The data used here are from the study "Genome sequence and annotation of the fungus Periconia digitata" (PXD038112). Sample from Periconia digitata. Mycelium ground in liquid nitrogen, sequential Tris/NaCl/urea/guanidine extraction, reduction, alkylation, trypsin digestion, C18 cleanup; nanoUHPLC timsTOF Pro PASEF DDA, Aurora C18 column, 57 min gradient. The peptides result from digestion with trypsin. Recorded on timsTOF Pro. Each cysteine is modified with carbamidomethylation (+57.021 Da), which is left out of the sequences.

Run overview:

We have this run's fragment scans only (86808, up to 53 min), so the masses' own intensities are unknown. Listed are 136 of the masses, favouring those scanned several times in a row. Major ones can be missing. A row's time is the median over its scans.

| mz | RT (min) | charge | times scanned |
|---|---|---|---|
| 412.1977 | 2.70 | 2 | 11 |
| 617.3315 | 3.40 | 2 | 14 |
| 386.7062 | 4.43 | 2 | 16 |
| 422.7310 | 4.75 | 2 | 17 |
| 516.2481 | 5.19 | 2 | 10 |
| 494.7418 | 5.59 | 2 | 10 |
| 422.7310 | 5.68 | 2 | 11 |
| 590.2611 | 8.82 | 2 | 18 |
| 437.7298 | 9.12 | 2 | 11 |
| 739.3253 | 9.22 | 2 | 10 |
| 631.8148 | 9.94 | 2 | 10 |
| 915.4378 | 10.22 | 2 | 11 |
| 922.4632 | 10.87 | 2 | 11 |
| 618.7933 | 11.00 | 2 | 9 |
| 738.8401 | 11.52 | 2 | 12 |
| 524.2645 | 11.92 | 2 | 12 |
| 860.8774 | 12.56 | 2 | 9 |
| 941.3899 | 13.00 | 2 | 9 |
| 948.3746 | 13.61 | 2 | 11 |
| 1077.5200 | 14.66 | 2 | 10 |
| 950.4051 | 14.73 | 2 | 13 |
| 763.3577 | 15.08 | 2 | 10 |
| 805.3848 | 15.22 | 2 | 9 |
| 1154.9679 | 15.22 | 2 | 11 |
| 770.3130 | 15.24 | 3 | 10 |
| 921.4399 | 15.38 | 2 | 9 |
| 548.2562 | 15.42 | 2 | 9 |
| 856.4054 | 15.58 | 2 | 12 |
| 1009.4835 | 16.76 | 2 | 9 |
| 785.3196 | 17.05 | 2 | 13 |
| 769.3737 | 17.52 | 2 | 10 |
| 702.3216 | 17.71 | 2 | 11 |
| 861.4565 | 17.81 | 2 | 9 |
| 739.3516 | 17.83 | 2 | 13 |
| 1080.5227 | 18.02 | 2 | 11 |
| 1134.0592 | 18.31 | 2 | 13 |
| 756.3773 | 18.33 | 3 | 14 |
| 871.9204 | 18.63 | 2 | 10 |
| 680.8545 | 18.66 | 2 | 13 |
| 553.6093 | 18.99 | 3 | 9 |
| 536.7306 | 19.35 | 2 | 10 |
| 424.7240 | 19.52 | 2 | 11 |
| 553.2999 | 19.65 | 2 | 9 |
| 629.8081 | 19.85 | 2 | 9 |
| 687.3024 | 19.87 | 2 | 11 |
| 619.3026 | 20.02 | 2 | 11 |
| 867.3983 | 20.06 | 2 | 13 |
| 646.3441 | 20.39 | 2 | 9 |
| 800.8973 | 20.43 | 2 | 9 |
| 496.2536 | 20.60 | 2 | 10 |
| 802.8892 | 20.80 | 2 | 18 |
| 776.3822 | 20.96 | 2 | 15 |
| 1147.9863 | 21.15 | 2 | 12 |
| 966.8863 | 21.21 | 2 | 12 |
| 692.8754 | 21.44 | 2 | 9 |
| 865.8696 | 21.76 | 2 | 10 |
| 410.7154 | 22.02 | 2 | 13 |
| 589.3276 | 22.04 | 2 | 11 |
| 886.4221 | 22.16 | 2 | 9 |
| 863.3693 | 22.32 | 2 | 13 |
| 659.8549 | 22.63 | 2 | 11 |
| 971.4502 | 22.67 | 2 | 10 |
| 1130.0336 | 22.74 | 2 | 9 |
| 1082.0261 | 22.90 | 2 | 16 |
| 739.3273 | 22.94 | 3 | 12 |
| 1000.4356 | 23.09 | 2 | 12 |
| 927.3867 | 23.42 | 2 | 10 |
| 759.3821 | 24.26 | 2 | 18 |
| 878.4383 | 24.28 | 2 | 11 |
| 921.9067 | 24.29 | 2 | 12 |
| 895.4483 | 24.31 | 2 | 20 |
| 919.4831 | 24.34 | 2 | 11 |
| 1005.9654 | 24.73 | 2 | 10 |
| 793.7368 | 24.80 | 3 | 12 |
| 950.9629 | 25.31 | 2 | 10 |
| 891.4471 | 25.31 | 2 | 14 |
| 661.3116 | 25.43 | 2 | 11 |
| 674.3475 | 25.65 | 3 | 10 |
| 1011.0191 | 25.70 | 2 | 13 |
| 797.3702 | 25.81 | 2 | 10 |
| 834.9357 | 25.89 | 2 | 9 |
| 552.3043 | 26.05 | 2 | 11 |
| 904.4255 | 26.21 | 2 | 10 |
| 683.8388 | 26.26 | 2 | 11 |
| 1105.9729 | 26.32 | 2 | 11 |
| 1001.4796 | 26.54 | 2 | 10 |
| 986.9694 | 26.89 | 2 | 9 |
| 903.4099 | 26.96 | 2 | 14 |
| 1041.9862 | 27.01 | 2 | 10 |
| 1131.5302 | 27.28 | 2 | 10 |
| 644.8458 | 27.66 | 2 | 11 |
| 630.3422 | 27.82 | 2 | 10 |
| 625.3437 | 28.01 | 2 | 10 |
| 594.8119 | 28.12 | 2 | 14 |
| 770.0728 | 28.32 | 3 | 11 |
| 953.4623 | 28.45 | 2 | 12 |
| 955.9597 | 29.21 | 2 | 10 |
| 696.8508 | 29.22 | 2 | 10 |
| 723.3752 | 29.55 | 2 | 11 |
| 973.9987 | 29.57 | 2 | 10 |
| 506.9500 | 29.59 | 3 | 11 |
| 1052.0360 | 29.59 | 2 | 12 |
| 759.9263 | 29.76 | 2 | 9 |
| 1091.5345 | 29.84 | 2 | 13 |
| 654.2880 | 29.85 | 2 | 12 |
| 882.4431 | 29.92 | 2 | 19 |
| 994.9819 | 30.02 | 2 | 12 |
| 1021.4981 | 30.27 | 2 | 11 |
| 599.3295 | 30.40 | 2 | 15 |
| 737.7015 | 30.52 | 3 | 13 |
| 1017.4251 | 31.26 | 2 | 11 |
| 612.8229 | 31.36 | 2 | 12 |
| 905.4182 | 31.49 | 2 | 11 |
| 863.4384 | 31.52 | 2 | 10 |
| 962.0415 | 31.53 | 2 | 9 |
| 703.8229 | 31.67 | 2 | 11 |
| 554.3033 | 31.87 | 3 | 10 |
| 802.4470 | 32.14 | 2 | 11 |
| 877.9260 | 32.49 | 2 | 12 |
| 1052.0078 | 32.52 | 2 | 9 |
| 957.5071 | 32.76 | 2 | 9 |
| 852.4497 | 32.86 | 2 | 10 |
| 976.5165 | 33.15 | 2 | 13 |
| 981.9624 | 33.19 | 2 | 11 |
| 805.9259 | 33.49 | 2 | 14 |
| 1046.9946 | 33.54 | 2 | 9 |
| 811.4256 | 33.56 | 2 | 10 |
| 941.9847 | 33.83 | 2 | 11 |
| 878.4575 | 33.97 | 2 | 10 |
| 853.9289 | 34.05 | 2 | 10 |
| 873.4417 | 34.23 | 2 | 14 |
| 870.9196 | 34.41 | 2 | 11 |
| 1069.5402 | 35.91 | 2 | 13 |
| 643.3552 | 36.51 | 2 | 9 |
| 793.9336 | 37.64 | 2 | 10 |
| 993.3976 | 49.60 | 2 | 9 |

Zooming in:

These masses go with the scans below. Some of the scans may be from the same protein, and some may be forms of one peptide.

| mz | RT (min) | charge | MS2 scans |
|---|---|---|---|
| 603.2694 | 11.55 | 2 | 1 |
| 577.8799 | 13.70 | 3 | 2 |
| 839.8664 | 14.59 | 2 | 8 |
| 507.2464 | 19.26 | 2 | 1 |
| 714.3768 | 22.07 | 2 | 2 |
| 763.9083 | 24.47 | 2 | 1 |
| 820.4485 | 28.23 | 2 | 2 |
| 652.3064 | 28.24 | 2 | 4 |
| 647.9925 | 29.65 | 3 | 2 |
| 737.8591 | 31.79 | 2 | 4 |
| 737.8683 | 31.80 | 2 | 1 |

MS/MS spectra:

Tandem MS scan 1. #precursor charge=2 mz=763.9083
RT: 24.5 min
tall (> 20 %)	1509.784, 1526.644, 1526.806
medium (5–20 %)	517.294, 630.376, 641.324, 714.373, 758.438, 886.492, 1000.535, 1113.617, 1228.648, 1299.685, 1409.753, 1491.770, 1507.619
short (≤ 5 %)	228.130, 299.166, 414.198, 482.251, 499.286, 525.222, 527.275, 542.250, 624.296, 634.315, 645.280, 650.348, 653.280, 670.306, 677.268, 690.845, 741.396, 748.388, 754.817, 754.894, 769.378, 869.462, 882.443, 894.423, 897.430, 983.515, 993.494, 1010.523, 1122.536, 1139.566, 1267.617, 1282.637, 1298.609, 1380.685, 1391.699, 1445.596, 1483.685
Annotated peaks: 517.29 y4; 630.38 y5 +I; 758.44 y6 +Q; 886.49 y7 +Q; 1000.54 y8 +N; 1113.62 y9 +L; 1228.65 y10 +D; 1299.69 y11 +A; 650.35 y11 2+; 714.37 y12 2+ +Q; 228.13 b2 +VQ; 299.17 b3 +A; 414.20 b4 +D; 527.28 b5 +L; 641.32 b6 +N; 769.38 b7 +Q; 897.43 b8 +Q; 1010.52 b9 +I; 1139.57 b10 +E; 1267.62 b11 +Q; 1380.69 b12 +I; 499.29 y4-H2O; 741.40 y6-NH3; 869.46 y7-NH3; 983.52 y8-NH3; 1282.64 y11-NH3; 1409.75 y12-H2O; 624.30 b6-NH3; 993.49 b9-NH3; 1122.54 b10-NH3; 754.89 prec-H2O 2+; 1526.81 prec
Interpretation: VQADLNQQIEQIK
Confidence: confident
From: t-SNARE coiled-coil homology domain-containing protein (PDIGIT_LOCUS1548, A0A9W4U486)

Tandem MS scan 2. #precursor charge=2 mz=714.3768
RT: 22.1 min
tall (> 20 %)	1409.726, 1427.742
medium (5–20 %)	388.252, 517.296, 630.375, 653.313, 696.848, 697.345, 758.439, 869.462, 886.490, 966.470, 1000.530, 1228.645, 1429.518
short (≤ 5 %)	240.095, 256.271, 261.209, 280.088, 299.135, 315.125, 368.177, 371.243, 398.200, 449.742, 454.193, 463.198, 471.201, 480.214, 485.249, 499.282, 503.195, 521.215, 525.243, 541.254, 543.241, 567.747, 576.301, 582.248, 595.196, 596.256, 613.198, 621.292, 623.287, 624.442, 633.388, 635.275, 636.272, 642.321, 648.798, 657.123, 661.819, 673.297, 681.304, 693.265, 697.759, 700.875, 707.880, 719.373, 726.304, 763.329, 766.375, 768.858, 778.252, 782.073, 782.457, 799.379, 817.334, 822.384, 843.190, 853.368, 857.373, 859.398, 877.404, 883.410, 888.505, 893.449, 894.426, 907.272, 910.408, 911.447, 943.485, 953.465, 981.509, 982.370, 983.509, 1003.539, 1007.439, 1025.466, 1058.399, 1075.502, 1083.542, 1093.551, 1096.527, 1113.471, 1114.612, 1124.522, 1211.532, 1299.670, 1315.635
Against scan 1, this peptide measures about 99.06 Da lighter. The peaks in common include that scan's y4, y5, y6, y7, y8, y10 and y11. Shifted by that mass: scan 1's b9 to 911.45 (b8 here).
Annotated peaks: 388.25 y3 +QIK; 517.30 y4 +E; 630.38 y5 +I; 758.44 y6 +Q; 886.49 y7 +Q; 1000.53 y8 +N; 1228.65 y10 +DL; 1299.67 y11 +A; 315.13 b3 +QAD; 911.45 b8; 499.28 y4-H2O; 869.46 y7-NH3; 983.51 y8-NH3; 893.45 b8-H2O; 894.43 b8-NH3; 1427.74 prec
Interpretation: QADLNQQIEQIK
Confidence: confident
From: t-SNARE coiled-coil homology domain-containing protein (PDIGIT_LOCUS1548, A0A9W4U486)

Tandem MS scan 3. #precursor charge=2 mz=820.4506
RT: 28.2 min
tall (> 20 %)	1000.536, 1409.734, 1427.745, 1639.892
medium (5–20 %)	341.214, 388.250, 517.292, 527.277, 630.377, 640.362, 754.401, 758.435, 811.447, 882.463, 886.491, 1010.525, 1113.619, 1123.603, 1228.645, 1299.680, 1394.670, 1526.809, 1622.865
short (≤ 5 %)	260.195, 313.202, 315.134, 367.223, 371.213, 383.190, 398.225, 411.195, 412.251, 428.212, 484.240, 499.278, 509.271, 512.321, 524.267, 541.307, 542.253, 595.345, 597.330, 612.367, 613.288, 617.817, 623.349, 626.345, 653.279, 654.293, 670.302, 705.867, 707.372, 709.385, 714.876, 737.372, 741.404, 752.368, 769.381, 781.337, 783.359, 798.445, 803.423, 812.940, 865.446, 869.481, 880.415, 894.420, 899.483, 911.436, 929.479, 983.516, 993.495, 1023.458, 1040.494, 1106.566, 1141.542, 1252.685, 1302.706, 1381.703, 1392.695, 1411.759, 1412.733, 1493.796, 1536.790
Compared with scan 1, the neutral mass is about 113.08 Da heavier. Shared peaks include scan 1's y4, y5, y6, y7, y8, y9, y10 and y11. Moved by the same mass: that scan's b2 to 341.21 (b3 here), b3 to 412.25 (b4 here), b4 to 527.28 (b5 here), b5 to 640.36 (b6 here), b6 to 754.40 (b7 here).
Annotated peaks: 260.20 y2 +IK; 388.25 y3 +Q; 517.29 y4 +E; 630.38 y5 +I; 758.44 y6 +Q; 886.49 y7 +Q; 1000.54 y8 +N; 1113.62 y9 +L; 1228.65 y10 +D; 1299.68 y11 +A; 1427.75 y12 +Q; 1526.81 y13 +V; 341.21 b3 +LVQ; 412.25 b4 +A; 527.28 b5 +D; 640.36 b6 +L; 754.40 b7 +N; 882.46 b8 +Q; 1010.53 b9 +Q; 1123.60 b10 +I; 1493.80 b13 +EQI; 499.28 y4-H2O; 612.37 y5-H2O; 741.40 y6-NH3; 983.52 y8-NH3; 1409.73 y12-H2O; 705.87 y12-NH3 2+; 509.27 b5-H2O; 737.37 b7-NH3; 993.50 b9-NH3; 1106.57 b10-NH3; 811.45 prec-H2O 2+; 1639.89 prec; 428.21 QADL internal
Interpretation: LVQADLNQQIEQIK
Confidence: confident
From: t-SNARE coiled-coil homology domain-containing protein (PDIGIT_LOCUS1548, A0A9W4U486)

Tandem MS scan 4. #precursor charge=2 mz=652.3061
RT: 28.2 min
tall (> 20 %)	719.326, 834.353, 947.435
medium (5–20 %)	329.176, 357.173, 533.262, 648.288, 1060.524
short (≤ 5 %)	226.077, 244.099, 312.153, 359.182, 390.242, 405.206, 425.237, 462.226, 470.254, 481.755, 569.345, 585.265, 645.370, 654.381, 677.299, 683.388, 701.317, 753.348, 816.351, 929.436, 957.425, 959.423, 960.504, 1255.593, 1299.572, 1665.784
Annotated peaks: 405.21 y3 +TER; 462.23 y4 +G; 533.26 y5 +A; 648.29 y6 +D; 719.33 y7 +A; 834.35 y8 +D; 947.44 y9 +I; 1060.52 y10 +L; 357.17 b3 +(+42.01)-SNL; 470.25 b4 +I; 701.32 y7-H2O; 226.08 b2-H2O; 329.18 a3
Interpretation: (+42.01)-SNLIDADAGTER
Confidence: confident
From: t-SNARE coiled-coil homology domain-containing protein (PDIGIT_LOCUS1548, A0A9W4U486)

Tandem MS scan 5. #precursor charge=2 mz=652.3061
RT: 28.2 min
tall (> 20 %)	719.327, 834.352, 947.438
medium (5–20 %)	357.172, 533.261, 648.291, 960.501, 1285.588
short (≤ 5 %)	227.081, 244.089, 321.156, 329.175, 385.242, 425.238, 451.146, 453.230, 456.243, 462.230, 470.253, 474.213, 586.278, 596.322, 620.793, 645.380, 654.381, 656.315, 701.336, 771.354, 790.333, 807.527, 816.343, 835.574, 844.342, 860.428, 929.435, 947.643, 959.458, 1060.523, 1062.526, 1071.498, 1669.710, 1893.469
The same precursor as scan 4 and at about the same time. Shared peaks include that scan's b4, y4, y5, y6, y7, y8, y9 and y10.
Annotated peaks: 462.23 y4; 533.26 y5 +A; 648.29 y6 +D; 719.33 y7 +A; 834.35 y8 +D; 947.44 y9 +I; 474.21 y9 2+; 1060.52 y10 +L; 244.09 b2 +(+42.01)-SN; 357.17 b3 +L; 470.25 b4 +I; 656.32 b6 +DA; 771.35 b7 +D; 816.34 y8-H2O; 929.44 y9-H2O; 453.23 b4-NH3; 329.18 a3; 456.24 NLID internal
Interpretation: (+42.01)-SNLIDADAGTER
Confidence: confident
From: t-SNARE coiled-coil homology domain-containing protein (PDIGIT_LOCUS1548, A0A9W4U486)

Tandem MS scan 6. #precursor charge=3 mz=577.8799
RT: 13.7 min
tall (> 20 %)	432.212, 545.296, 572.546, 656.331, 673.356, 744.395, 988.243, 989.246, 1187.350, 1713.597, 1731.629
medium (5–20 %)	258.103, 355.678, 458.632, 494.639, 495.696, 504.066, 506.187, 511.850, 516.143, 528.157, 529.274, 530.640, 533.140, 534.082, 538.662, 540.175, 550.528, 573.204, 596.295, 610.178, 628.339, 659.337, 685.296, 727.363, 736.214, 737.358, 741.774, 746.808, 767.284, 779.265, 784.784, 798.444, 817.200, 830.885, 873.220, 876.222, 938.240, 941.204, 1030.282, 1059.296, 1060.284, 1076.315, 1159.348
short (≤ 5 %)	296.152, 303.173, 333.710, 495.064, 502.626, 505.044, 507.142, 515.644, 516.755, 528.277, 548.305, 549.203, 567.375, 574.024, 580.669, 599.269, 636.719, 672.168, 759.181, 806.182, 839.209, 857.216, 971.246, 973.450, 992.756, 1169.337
Annotated peaks: 303.17 y2 +QR; 432.21 y3 +E; 545.30 y4 +L; 673.36 y5 +Q; 744.40 y6 +A; 973.45 y9 +GGD; 784.78 y14 2+; 759.18 b6; 873.22 b8 +GG; 988.24 b9 +D; 1059.30 b10 +A; 1187.35 b11 +Q; 528.28 y4-NH3; 656.33 y5-NH3; 727.36 y6-NH3; 1169.34 b11-H2O; 1159.35 a11; 1731.63 prec
Interpretation: YSDNPEGGDAQLEQR with an iron(III) ion in place of three protons (+52.911 Da); the site is not settled
Confidence: probable
From: t-SNARE coiled-coil homology domain-containing protein (PDIGIT_LOCUS1548, A0A9W4U486)

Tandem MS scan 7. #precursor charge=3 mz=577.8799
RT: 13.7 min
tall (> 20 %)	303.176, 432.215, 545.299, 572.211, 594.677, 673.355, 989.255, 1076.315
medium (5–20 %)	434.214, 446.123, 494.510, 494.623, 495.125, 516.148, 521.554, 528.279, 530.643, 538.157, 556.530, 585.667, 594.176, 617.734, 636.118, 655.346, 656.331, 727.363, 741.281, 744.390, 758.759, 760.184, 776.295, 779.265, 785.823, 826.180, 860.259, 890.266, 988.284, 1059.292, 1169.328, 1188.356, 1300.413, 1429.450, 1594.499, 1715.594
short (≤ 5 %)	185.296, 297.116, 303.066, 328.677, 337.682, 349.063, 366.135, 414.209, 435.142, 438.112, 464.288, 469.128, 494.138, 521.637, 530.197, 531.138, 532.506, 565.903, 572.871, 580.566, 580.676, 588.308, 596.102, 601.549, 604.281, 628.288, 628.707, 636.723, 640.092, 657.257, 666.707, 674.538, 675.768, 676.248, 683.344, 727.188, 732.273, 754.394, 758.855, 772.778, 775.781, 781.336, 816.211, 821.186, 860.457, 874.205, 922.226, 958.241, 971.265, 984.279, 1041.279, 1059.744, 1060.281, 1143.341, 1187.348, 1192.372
Same precursor as scan 6 and at about the same time. A modification may sit on another residue here, which would move the fragments between the two sites. Shared peaks include scan 6's b10, b11, y2, y3, y4, y5 and y6.
Annotated peaks: 303.18 y2 +QR; 432.22 y3 +E; 545.30 y4 +L; 673.36 y5 +Q; 744.39 y6 +A; 741.28 y13 2+; 366.14 b3 +YSD; 816.21 b7; 1059.29 b10 +GDA; 1187.35 b11 +Q; 1300.41 b12 +L; 1429.45 b13 +E; 414.21 y3-H2O; 528.28 y4-NH3; 655.35 y5-H2O; 656.33 y5-NH3; 328.68 y5-NH3 2+; 727.36 y6-NH3; 617.73 y11-H2O 2+; 732.27 y13-H2O 2+; 775.78 y14-H2O 2+; 776.30 y14-NH3 2+; 1041.28 b10-H2O; 1169.33 b11-H2O; 572.21 prec-NH3 3+
Interpretation: YSDNPEGGDAQLEQR with an iron(III) ion in place of three protons (+52.911 Da); the site is not settled
Confidence: probable
From: t-SNARE coiled-coil homology domain-containing protein (PDIGIT_LOCUS1548, A0A9W4U486)

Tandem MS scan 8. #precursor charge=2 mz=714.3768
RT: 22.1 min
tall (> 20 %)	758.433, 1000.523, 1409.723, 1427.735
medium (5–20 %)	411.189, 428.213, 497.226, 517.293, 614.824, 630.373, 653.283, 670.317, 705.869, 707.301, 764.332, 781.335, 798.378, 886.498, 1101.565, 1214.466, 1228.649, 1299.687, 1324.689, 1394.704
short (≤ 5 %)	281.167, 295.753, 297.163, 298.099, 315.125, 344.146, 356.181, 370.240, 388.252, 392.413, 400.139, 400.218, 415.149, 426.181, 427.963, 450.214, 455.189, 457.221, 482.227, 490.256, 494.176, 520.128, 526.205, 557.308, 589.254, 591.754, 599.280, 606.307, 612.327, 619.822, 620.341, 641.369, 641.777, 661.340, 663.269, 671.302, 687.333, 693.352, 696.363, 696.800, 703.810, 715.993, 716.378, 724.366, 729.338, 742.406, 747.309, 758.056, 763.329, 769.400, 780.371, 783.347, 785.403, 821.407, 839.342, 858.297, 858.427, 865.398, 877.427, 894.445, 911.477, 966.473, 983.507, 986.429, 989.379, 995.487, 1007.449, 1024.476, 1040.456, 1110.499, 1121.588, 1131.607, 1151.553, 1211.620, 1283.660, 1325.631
Same precursor as scan 2 and at about the same time. The peaks in common include scan 2's y3, y4, y5, y6, y7, y8, y10 and y11.
Annotated peaks: 388.25 y3 +QIK; 517.29 y4 +E; 630.37 y5 +I; 758.43 y6 +Q; 886.50 y7 +Q; 1000.52 y8 +N; 557.31 y9 2+ +L; 1228.65 y10 +D; 614.82 y10 2+; 1299.69 y11 +A; 315.13 b3 +QAD; 428.21 b4 +L; 670.32 b6 +NQ; 798.38 b7 +Q; 370.24 y3-H2O; 983.51 y8-NH3; 1211.62 y10-NH3; 606.31 y10-NH3 2+; 298.10 b3-NH3; 411.19 b4-NH3; 653.28 b6-NH3; 780.37 b7-H2O; 781.34 b7-NH3; 894.45 b8-NH3; 1151.55 b10-NH3; 400.22 a4; 705.87 prec-NH3 2+; 1427.74 prec
Interpretation: QADLNQQIEQIK
Confidence: confident
From: t-SNARE coiled-coil homology domain-containing protein (PDIGIT_LOCUS1548, A0A9W4U486)

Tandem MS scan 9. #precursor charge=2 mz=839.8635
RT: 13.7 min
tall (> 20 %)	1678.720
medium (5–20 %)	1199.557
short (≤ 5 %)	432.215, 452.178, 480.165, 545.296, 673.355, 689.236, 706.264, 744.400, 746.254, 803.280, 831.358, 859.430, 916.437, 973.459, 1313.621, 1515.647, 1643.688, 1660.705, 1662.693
Compared with scan 6, this peptide measures about 52.91 Da lighter. Shared peaks include that scan's y3, y4, y5, y6 and y9. Moved by the same mass: scan 6's b6 to 706.26.
Annotated peaks: 432.22 y3 +EQR; 545.30 y4 +L; 673.36 y5 +Q; 744.40 y6 +A; 859.43 y7 +D; 916.44 y8 +G; 973.46 y9 +G; 1199.56 y11 +PE; 1313.62 y12 +N; 1515.65 y14 +SD; 480.17 b4; 706.26 b6 +PE; 689.24 b6-NH3; 746.25 b7-NH3; 803.28 b8-NH3; 831.36 prec-NH3 2+; 1678.72 prec
Interpretation: YSDNPEGGDAQLEQR
Confidence: confident
From: t-SNARE coiled-coil homology domain-containing protein (PDIGIT_LOCUS1548, A0A9W4U486)

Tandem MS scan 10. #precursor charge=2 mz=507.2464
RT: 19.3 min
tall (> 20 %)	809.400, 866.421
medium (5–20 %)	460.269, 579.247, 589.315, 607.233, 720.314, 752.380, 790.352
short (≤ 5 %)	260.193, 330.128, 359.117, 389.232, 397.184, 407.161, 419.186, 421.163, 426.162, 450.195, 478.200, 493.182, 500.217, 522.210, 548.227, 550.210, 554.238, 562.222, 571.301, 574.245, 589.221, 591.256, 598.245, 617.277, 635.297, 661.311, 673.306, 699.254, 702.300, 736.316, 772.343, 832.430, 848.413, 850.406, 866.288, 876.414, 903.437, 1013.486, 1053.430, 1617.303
Annotated peaks: 260.19 y2 +LK; 389.23 y3 +E; 460.27 y4 +A; 589.32 y5 +E; 752.38 y6 +Y; 809.40 y7 +G; 866.42 y8 +G; 571.30 y5-H2O; 848.41 y8-H2O; 407.16 b4-H2O; 1013.49 prec; 330.13 EAE internal
Interpretation: FGGYEAELK
Confidence: confident
From: t-SNARE coiled-coil homology domain-containing protein (PDIGIT_LOCUS1548, A0A9W4U486)

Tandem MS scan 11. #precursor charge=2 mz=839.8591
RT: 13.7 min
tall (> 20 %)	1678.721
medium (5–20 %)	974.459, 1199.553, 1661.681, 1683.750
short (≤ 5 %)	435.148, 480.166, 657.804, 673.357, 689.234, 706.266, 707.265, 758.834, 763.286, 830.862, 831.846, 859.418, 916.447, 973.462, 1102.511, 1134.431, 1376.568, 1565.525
The same precursor as scan 9 and at about the same time. Shared peaks include scan 9's b4, b6, y5, y7, y8, y9 and y11.
Annotated peaks: 673.36 y5; 859.42 y7 +DA; 916.45 y8 +G; 973.46 y9 +G; 1102.51 y10 +E; 1199.55 y11 +P; 480.17 b4; 706.27 b6 +PE; 763.29 b7 +G; 1134.43 b11; 1376.57 b13 +LE; 689.23 b6-NH3; 830.86 prec-H2O 2+; 1678.72 prec
Interpretation: YSDNPEGGDAQLEQR
Confidence: confident
From: t-SNARE coiled-coil homology domain-containing protein (PDIGIT_LOCUS1548, A0A9W4U486)

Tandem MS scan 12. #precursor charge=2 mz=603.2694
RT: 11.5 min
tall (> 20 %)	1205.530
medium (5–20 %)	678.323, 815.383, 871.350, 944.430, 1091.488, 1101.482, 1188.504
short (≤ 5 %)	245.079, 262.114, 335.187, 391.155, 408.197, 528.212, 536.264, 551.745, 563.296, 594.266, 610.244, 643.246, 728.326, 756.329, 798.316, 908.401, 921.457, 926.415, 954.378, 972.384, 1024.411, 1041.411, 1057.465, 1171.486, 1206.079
Annotated peaks: 335.19 y3 +TSK; 563.30 y5 +LD; 678.32 y6 +D; 815.38 y7 +H; 408.20 y7 2+; 944.43 y8 +E; 1091.49 y9 +F; 262.11 b2 +NF; 391.16 b3 +E; 528.21 b4 +H; 643.25 b5 +D; 756.33 b6 +L; 871.35 b7 +D; 972.38 b8 +T; 926.42 y8-H2O; 954.38 b8-H2O; 1041.41 b9-H2O; 728.33 a6; 594.27 prec-H2O 2+; 1205.53 prec
Interpretation: NFEHDLDTSK
Confidence: confident
From: t-SNARE coiled-coil homology domain-containing protein (PDIGIT_LOCUS1548, A0A9W4U486)

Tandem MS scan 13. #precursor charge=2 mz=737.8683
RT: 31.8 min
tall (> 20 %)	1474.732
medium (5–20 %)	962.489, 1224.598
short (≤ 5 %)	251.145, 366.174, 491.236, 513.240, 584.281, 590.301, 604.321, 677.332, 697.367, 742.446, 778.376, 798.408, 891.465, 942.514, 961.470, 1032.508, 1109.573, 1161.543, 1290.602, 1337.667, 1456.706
Annotated peaks: 491.24 y4; 604.32 y5 +I; 961.47 y8 +DEL; 1032.51 y9 +A; 1161.54 y10 +E; 1290.60 y11 +E
Interpretation: ALEEADELIGQMR
Confidence: probable
From: t-SNARE coiled-coil homology domain-containing protein (PDIGIT_LOCUS1548, A0A9W4U486)
Likely interfering peptide: HIDFALTSPFGGGR/2 at m/z 737.88, with 366.17 b3; 513.24 b4; 584.28 b5; 590.30 y6; 677.33 y7; 697.37 b6; 778.38 y8; 798.41 b7; 891.47 y9; 1109.57 y11; 1224.60 y12

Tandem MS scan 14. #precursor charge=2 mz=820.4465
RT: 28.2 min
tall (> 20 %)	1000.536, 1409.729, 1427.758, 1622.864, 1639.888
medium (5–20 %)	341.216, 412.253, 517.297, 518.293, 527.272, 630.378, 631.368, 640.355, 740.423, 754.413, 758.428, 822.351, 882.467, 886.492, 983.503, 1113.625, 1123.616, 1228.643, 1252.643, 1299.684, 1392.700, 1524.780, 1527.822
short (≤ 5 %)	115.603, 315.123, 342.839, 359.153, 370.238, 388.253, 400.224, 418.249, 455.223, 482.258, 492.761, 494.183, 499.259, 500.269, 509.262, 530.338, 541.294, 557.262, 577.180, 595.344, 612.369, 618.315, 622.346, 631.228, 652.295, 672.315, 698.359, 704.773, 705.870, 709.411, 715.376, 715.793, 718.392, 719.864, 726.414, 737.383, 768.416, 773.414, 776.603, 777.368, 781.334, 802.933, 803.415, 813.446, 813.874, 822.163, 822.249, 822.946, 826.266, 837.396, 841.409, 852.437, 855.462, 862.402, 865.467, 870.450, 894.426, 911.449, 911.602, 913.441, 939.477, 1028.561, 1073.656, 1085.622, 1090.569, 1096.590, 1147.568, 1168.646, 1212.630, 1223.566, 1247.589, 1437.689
Same precursor as scan 3 and at about the same time. The peaks in common include scan 3's y5, y6, y7, y8, y9, y10, y11 and y12.
Annotated peaks: 388.25 y3 +QIK; 517.30 y4 +E; 630.38 y5 +I; 758.43 y6 +Q; 886.49 y7 +Q; 1000.54 y8 +N; 1113.63 y9 +L; 1228.64 y10 +D; 1299.68 y11 +A; 1427.76 y12 +Q; 341.22 b3 +LVQ; 412.25 b4 +A; 527.27 b5 +D; 640.36 b6 +L; 754.41 b7 +N; 882.47 b8 +Q; 1123.62 b10 +QI; 1252.64 b11 +E; 500.27 y4-NH3; 612.37 y5-H2O; 740.42 y6-H2O; 983.50 y8-NH3; 1096.59 y9-NH3; 1409.73 y12-H2O; 705.87 y12-NH3 2+; 509.26 b5-H2O; 622.35 b6-H2O; 737.38 b7-NH3; 726.41 a7; 1639.89 prec
Interpretation: LVQADLNQQIEQIK
Confidence: confident
From: t-SNARE coiled-coil homology domain-containing protein (PDIGIT_LOCUS1548, A0A9W4U486)

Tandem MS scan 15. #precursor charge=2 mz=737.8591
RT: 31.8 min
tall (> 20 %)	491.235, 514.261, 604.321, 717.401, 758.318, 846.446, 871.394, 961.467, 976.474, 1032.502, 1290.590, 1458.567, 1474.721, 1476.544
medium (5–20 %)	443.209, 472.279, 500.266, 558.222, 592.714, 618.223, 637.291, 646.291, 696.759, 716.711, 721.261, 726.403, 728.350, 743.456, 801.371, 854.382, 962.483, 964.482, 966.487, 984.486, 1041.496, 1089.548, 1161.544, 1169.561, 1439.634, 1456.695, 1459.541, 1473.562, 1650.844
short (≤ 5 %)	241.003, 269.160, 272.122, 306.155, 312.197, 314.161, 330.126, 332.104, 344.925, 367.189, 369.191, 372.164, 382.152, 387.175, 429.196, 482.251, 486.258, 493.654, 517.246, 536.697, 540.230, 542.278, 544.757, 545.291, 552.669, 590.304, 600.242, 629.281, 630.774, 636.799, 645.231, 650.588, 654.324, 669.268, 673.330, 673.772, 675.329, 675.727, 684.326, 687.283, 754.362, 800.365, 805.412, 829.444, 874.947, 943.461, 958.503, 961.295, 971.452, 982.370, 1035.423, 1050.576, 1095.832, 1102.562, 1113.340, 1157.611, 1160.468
Same precursor as scan 13 and at about the same time. The peaks in common include scan 13's y4, y5, y8, y9, y10 and y11.
Annotated peaks: 306.16 y2 +MR; 491.24 y4 +GQ; 604.32 y5 +I; 717.40 y6 +L; 846.45 y7 +E; 961.47 y8 +D; 1032.50 y9 +A; 1161.54 y10 +E; 1290.59 y11 +E; 443.21 b4; 629.28 b6 +AD; 758.32 b7 +E; 871.39 b8 +L; 984.49 b9 +I; 1041.50 b10 +G; 1169.56 b11 +Q; 943.46 y8-H2O; 636.80 y11-H2O 2+; 637.29 y11-NH3 2+; 330.13 EEA internal; 429.20 ADEL internal
Interpretation: ALEEADELIGQMR
Confidence: confident
From: t-SNARE coiled-coil homology domain-containing protein (PDIGIT_LOCUS1548, A0A9W4U486)

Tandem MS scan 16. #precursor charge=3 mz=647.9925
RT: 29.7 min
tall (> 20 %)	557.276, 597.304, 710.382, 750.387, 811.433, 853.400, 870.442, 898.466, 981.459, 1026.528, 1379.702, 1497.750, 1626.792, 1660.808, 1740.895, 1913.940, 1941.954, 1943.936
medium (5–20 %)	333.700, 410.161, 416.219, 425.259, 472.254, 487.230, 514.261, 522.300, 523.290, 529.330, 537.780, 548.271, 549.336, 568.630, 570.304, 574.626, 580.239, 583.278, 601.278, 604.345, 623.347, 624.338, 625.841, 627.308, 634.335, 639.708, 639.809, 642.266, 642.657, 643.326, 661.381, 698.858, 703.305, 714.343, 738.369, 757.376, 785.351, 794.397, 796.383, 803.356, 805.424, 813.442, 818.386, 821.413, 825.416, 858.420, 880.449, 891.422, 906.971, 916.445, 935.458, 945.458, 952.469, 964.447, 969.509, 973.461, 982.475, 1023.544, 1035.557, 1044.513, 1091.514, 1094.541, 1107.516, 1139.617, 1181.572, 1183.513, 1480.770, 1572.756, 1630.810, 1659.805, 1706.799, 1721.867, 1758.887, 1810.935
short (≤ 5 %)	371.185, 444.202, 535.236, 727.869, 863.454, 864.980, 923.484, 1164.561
Annotated peaks: 425.26 y3 +LHR; 597.30 y5 +GD; 710.38 y6 +L; 811.43 y7 +T; 898.47 y8 +S; 969.51 y9 +A; 1026.53 y10 +G; 1139.62 y11 +I; 570.30 y11 2+; 634.34 y12 2+ +Q; 698.86 y13 2+ +E; 1497.75 y14 +T; 1626.79 y15 +E; 870.44 y16 2+ +L; 1810.94 y17 +A; 803.36 b7; 916.45 b8 +I; 973.46 b9 +G; 1044.51 b10 +A; 1630.81 b16; 794.40 y7-NH3; 880.45 y8-H2O; 952.47 y9-NH3; 1379.70 y13-NH3; 1721.87 y16-H2O; 785.35 b7-H2O; 945.46 a9; 1941.95 prec
Interpretation: MALETEQIGASTLGDLHR
Confidence: confident
From: t-SNARE coiled-coil homology domain-containing protein (PDIGIT_LOCUS1548, A0A9W4U486)
Likely interfering peptide: ISIQDDTSFIR/2 at m/z 647.83, with 522.30 y4; 623.35 y5; 738.37 y6; 853.40 y7; 981.46 y8; 1094.54 y9; 1181.57 y10

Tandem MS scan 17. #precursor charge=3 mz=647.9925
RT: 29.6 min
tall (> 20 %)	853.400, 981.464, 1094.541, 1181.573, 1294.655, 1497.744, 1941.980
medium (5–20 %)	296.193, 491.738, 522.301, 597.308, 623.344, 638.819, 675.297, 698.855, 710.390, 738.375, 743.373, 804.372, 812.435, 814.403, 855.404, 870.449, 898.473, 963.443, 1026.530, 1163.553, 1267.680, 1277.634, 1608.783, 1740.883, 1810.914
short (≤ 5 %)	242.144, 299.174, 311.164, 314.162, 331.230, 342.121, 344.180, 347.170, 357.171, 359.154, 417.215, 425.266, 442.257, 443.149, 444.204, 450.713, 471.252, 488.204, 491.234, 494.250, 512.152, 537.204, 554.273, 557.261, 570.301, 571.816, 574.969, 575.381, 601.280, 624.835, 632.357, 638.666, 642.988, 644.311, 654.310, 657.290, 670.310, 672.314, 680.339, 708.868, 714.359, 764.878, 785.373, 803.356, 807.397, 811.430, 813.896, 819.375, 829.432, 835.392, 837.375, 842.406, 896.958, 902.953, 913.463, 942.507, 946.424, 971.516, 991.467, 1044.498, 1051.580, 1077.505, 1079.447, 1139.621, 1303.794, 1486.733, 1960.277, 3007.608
The same precursor as scan 16 and at about the same time. Shared peaks include that scan's y8, y10, y11, y11 2+, y13 2+, y14, y16 2+ and y17.
Annotated peaks: 425.27 y3 +LHR; 597.31 y5 +GD; 710.39 y6 +L; 811.43 y7 +T; 898.47 y8 +S; 1026.53 y10 +GA; 1139.62 y11 +I; 570.30 y11 2+; 1267.68 y12 +Q; 698.86 y13 2+ +E; 1497.74 y14 +T; 813.90 y15 2+ +E; 870.45 y16 2+ +L; 1810.91 y17 +A; 675.30 b6; 803.36 b7 +Q; 1044.50 b10 +IGA; 1608.78 y15-H2O; 896.96 y17-H2O 2+; 657.29 b6-H2O
Interpretation: MALETEQIGASTLGDLHR
Confidence: confident
From: t-SNARE coiled-coil homology domain-containing protein (PDIGIT_LOCUS1548, A0A9W4U486)
Likely interfering peptide: ISIQDDTSFIR/2 at m/z 647.83, with 522.30 y4; 623.34 y5; 672.31 b6; 738.38 y6; 853.40 y7; 981.46 y8; 1094.54 y9; 1181.57 y10

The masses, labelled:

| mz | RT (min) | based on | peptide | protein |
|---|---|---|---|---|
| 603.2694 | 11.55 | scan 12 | NFEHDLDTSK | t-SNARE coiled-coil homology domain-containing protein (A0A9W4U486) |
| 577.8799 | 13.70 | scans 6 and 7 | YSDNPEGGDAQLEQR and an iron(III) ion in place of three protons (+52.911 Da), position not fixed by the fragments | t-SNARE coiled-coil homology domain-containing protein (A0A9W4U486) |
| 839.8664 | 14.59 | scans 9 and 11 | YSDNPEGGDAQLEQR | t-SNARE coiled-coil homology domain-containing protein (A0A9W4U486) |
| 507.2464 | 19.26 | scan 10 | FGGYEAELK | t-SNARE coiled-coil homology domain-containing protein (A0A9W4U486) |
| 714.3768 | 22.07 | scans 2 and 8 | QADLNQQIEQIK | t-SNARE coiled-coil homology domain-containing protein (A0A9W4U486) |
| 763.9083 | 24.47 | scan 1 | VQADLNQQIEQIK | t-SNARE coiled-coil homology domain-containing protein (A0A9W4U486) |
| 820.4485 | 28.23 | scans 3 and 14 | LVQADLNQQIEQIK | t-SNARE coiled-coil homology domain-containing protein (A0A9W4U486) |
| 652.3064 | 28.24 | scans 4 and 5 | (+42.01)-SNLIDADAGTER | t-SNARE coiled-coil homology domain-containing protein (A0A9W4U486) |
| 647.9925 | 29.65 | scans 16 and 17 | MALETEQIGASTLGDLHR | t-SNARE coiled-coil homology domain-containing protein (A0A9W4U486) |
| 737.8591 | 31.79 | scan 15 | ALEEADELIGQMR | t-SNARE coiled-coil homology domain-containing protein (A0A9W4U486) |
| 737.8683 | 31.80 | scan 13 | ALEEADELIGQMR | t-SNARE coiled-coil homology domain-containing protein (A0A9W4U486) |

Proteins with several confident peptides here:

- Scans 1, 2, 3, 4, 5, 6, 7, 8, 9, 10, 11, 12, 13, 14, 15, 16 and 17: 9 peptides of t-SNARE coiled-coil homology domain-containing protein (PDIGIT_LOCUS1548, A0A9W4U486). These scans cover residues 2-36, 53-65, 85-94, 112-126 and 149-166 of its 226 residues.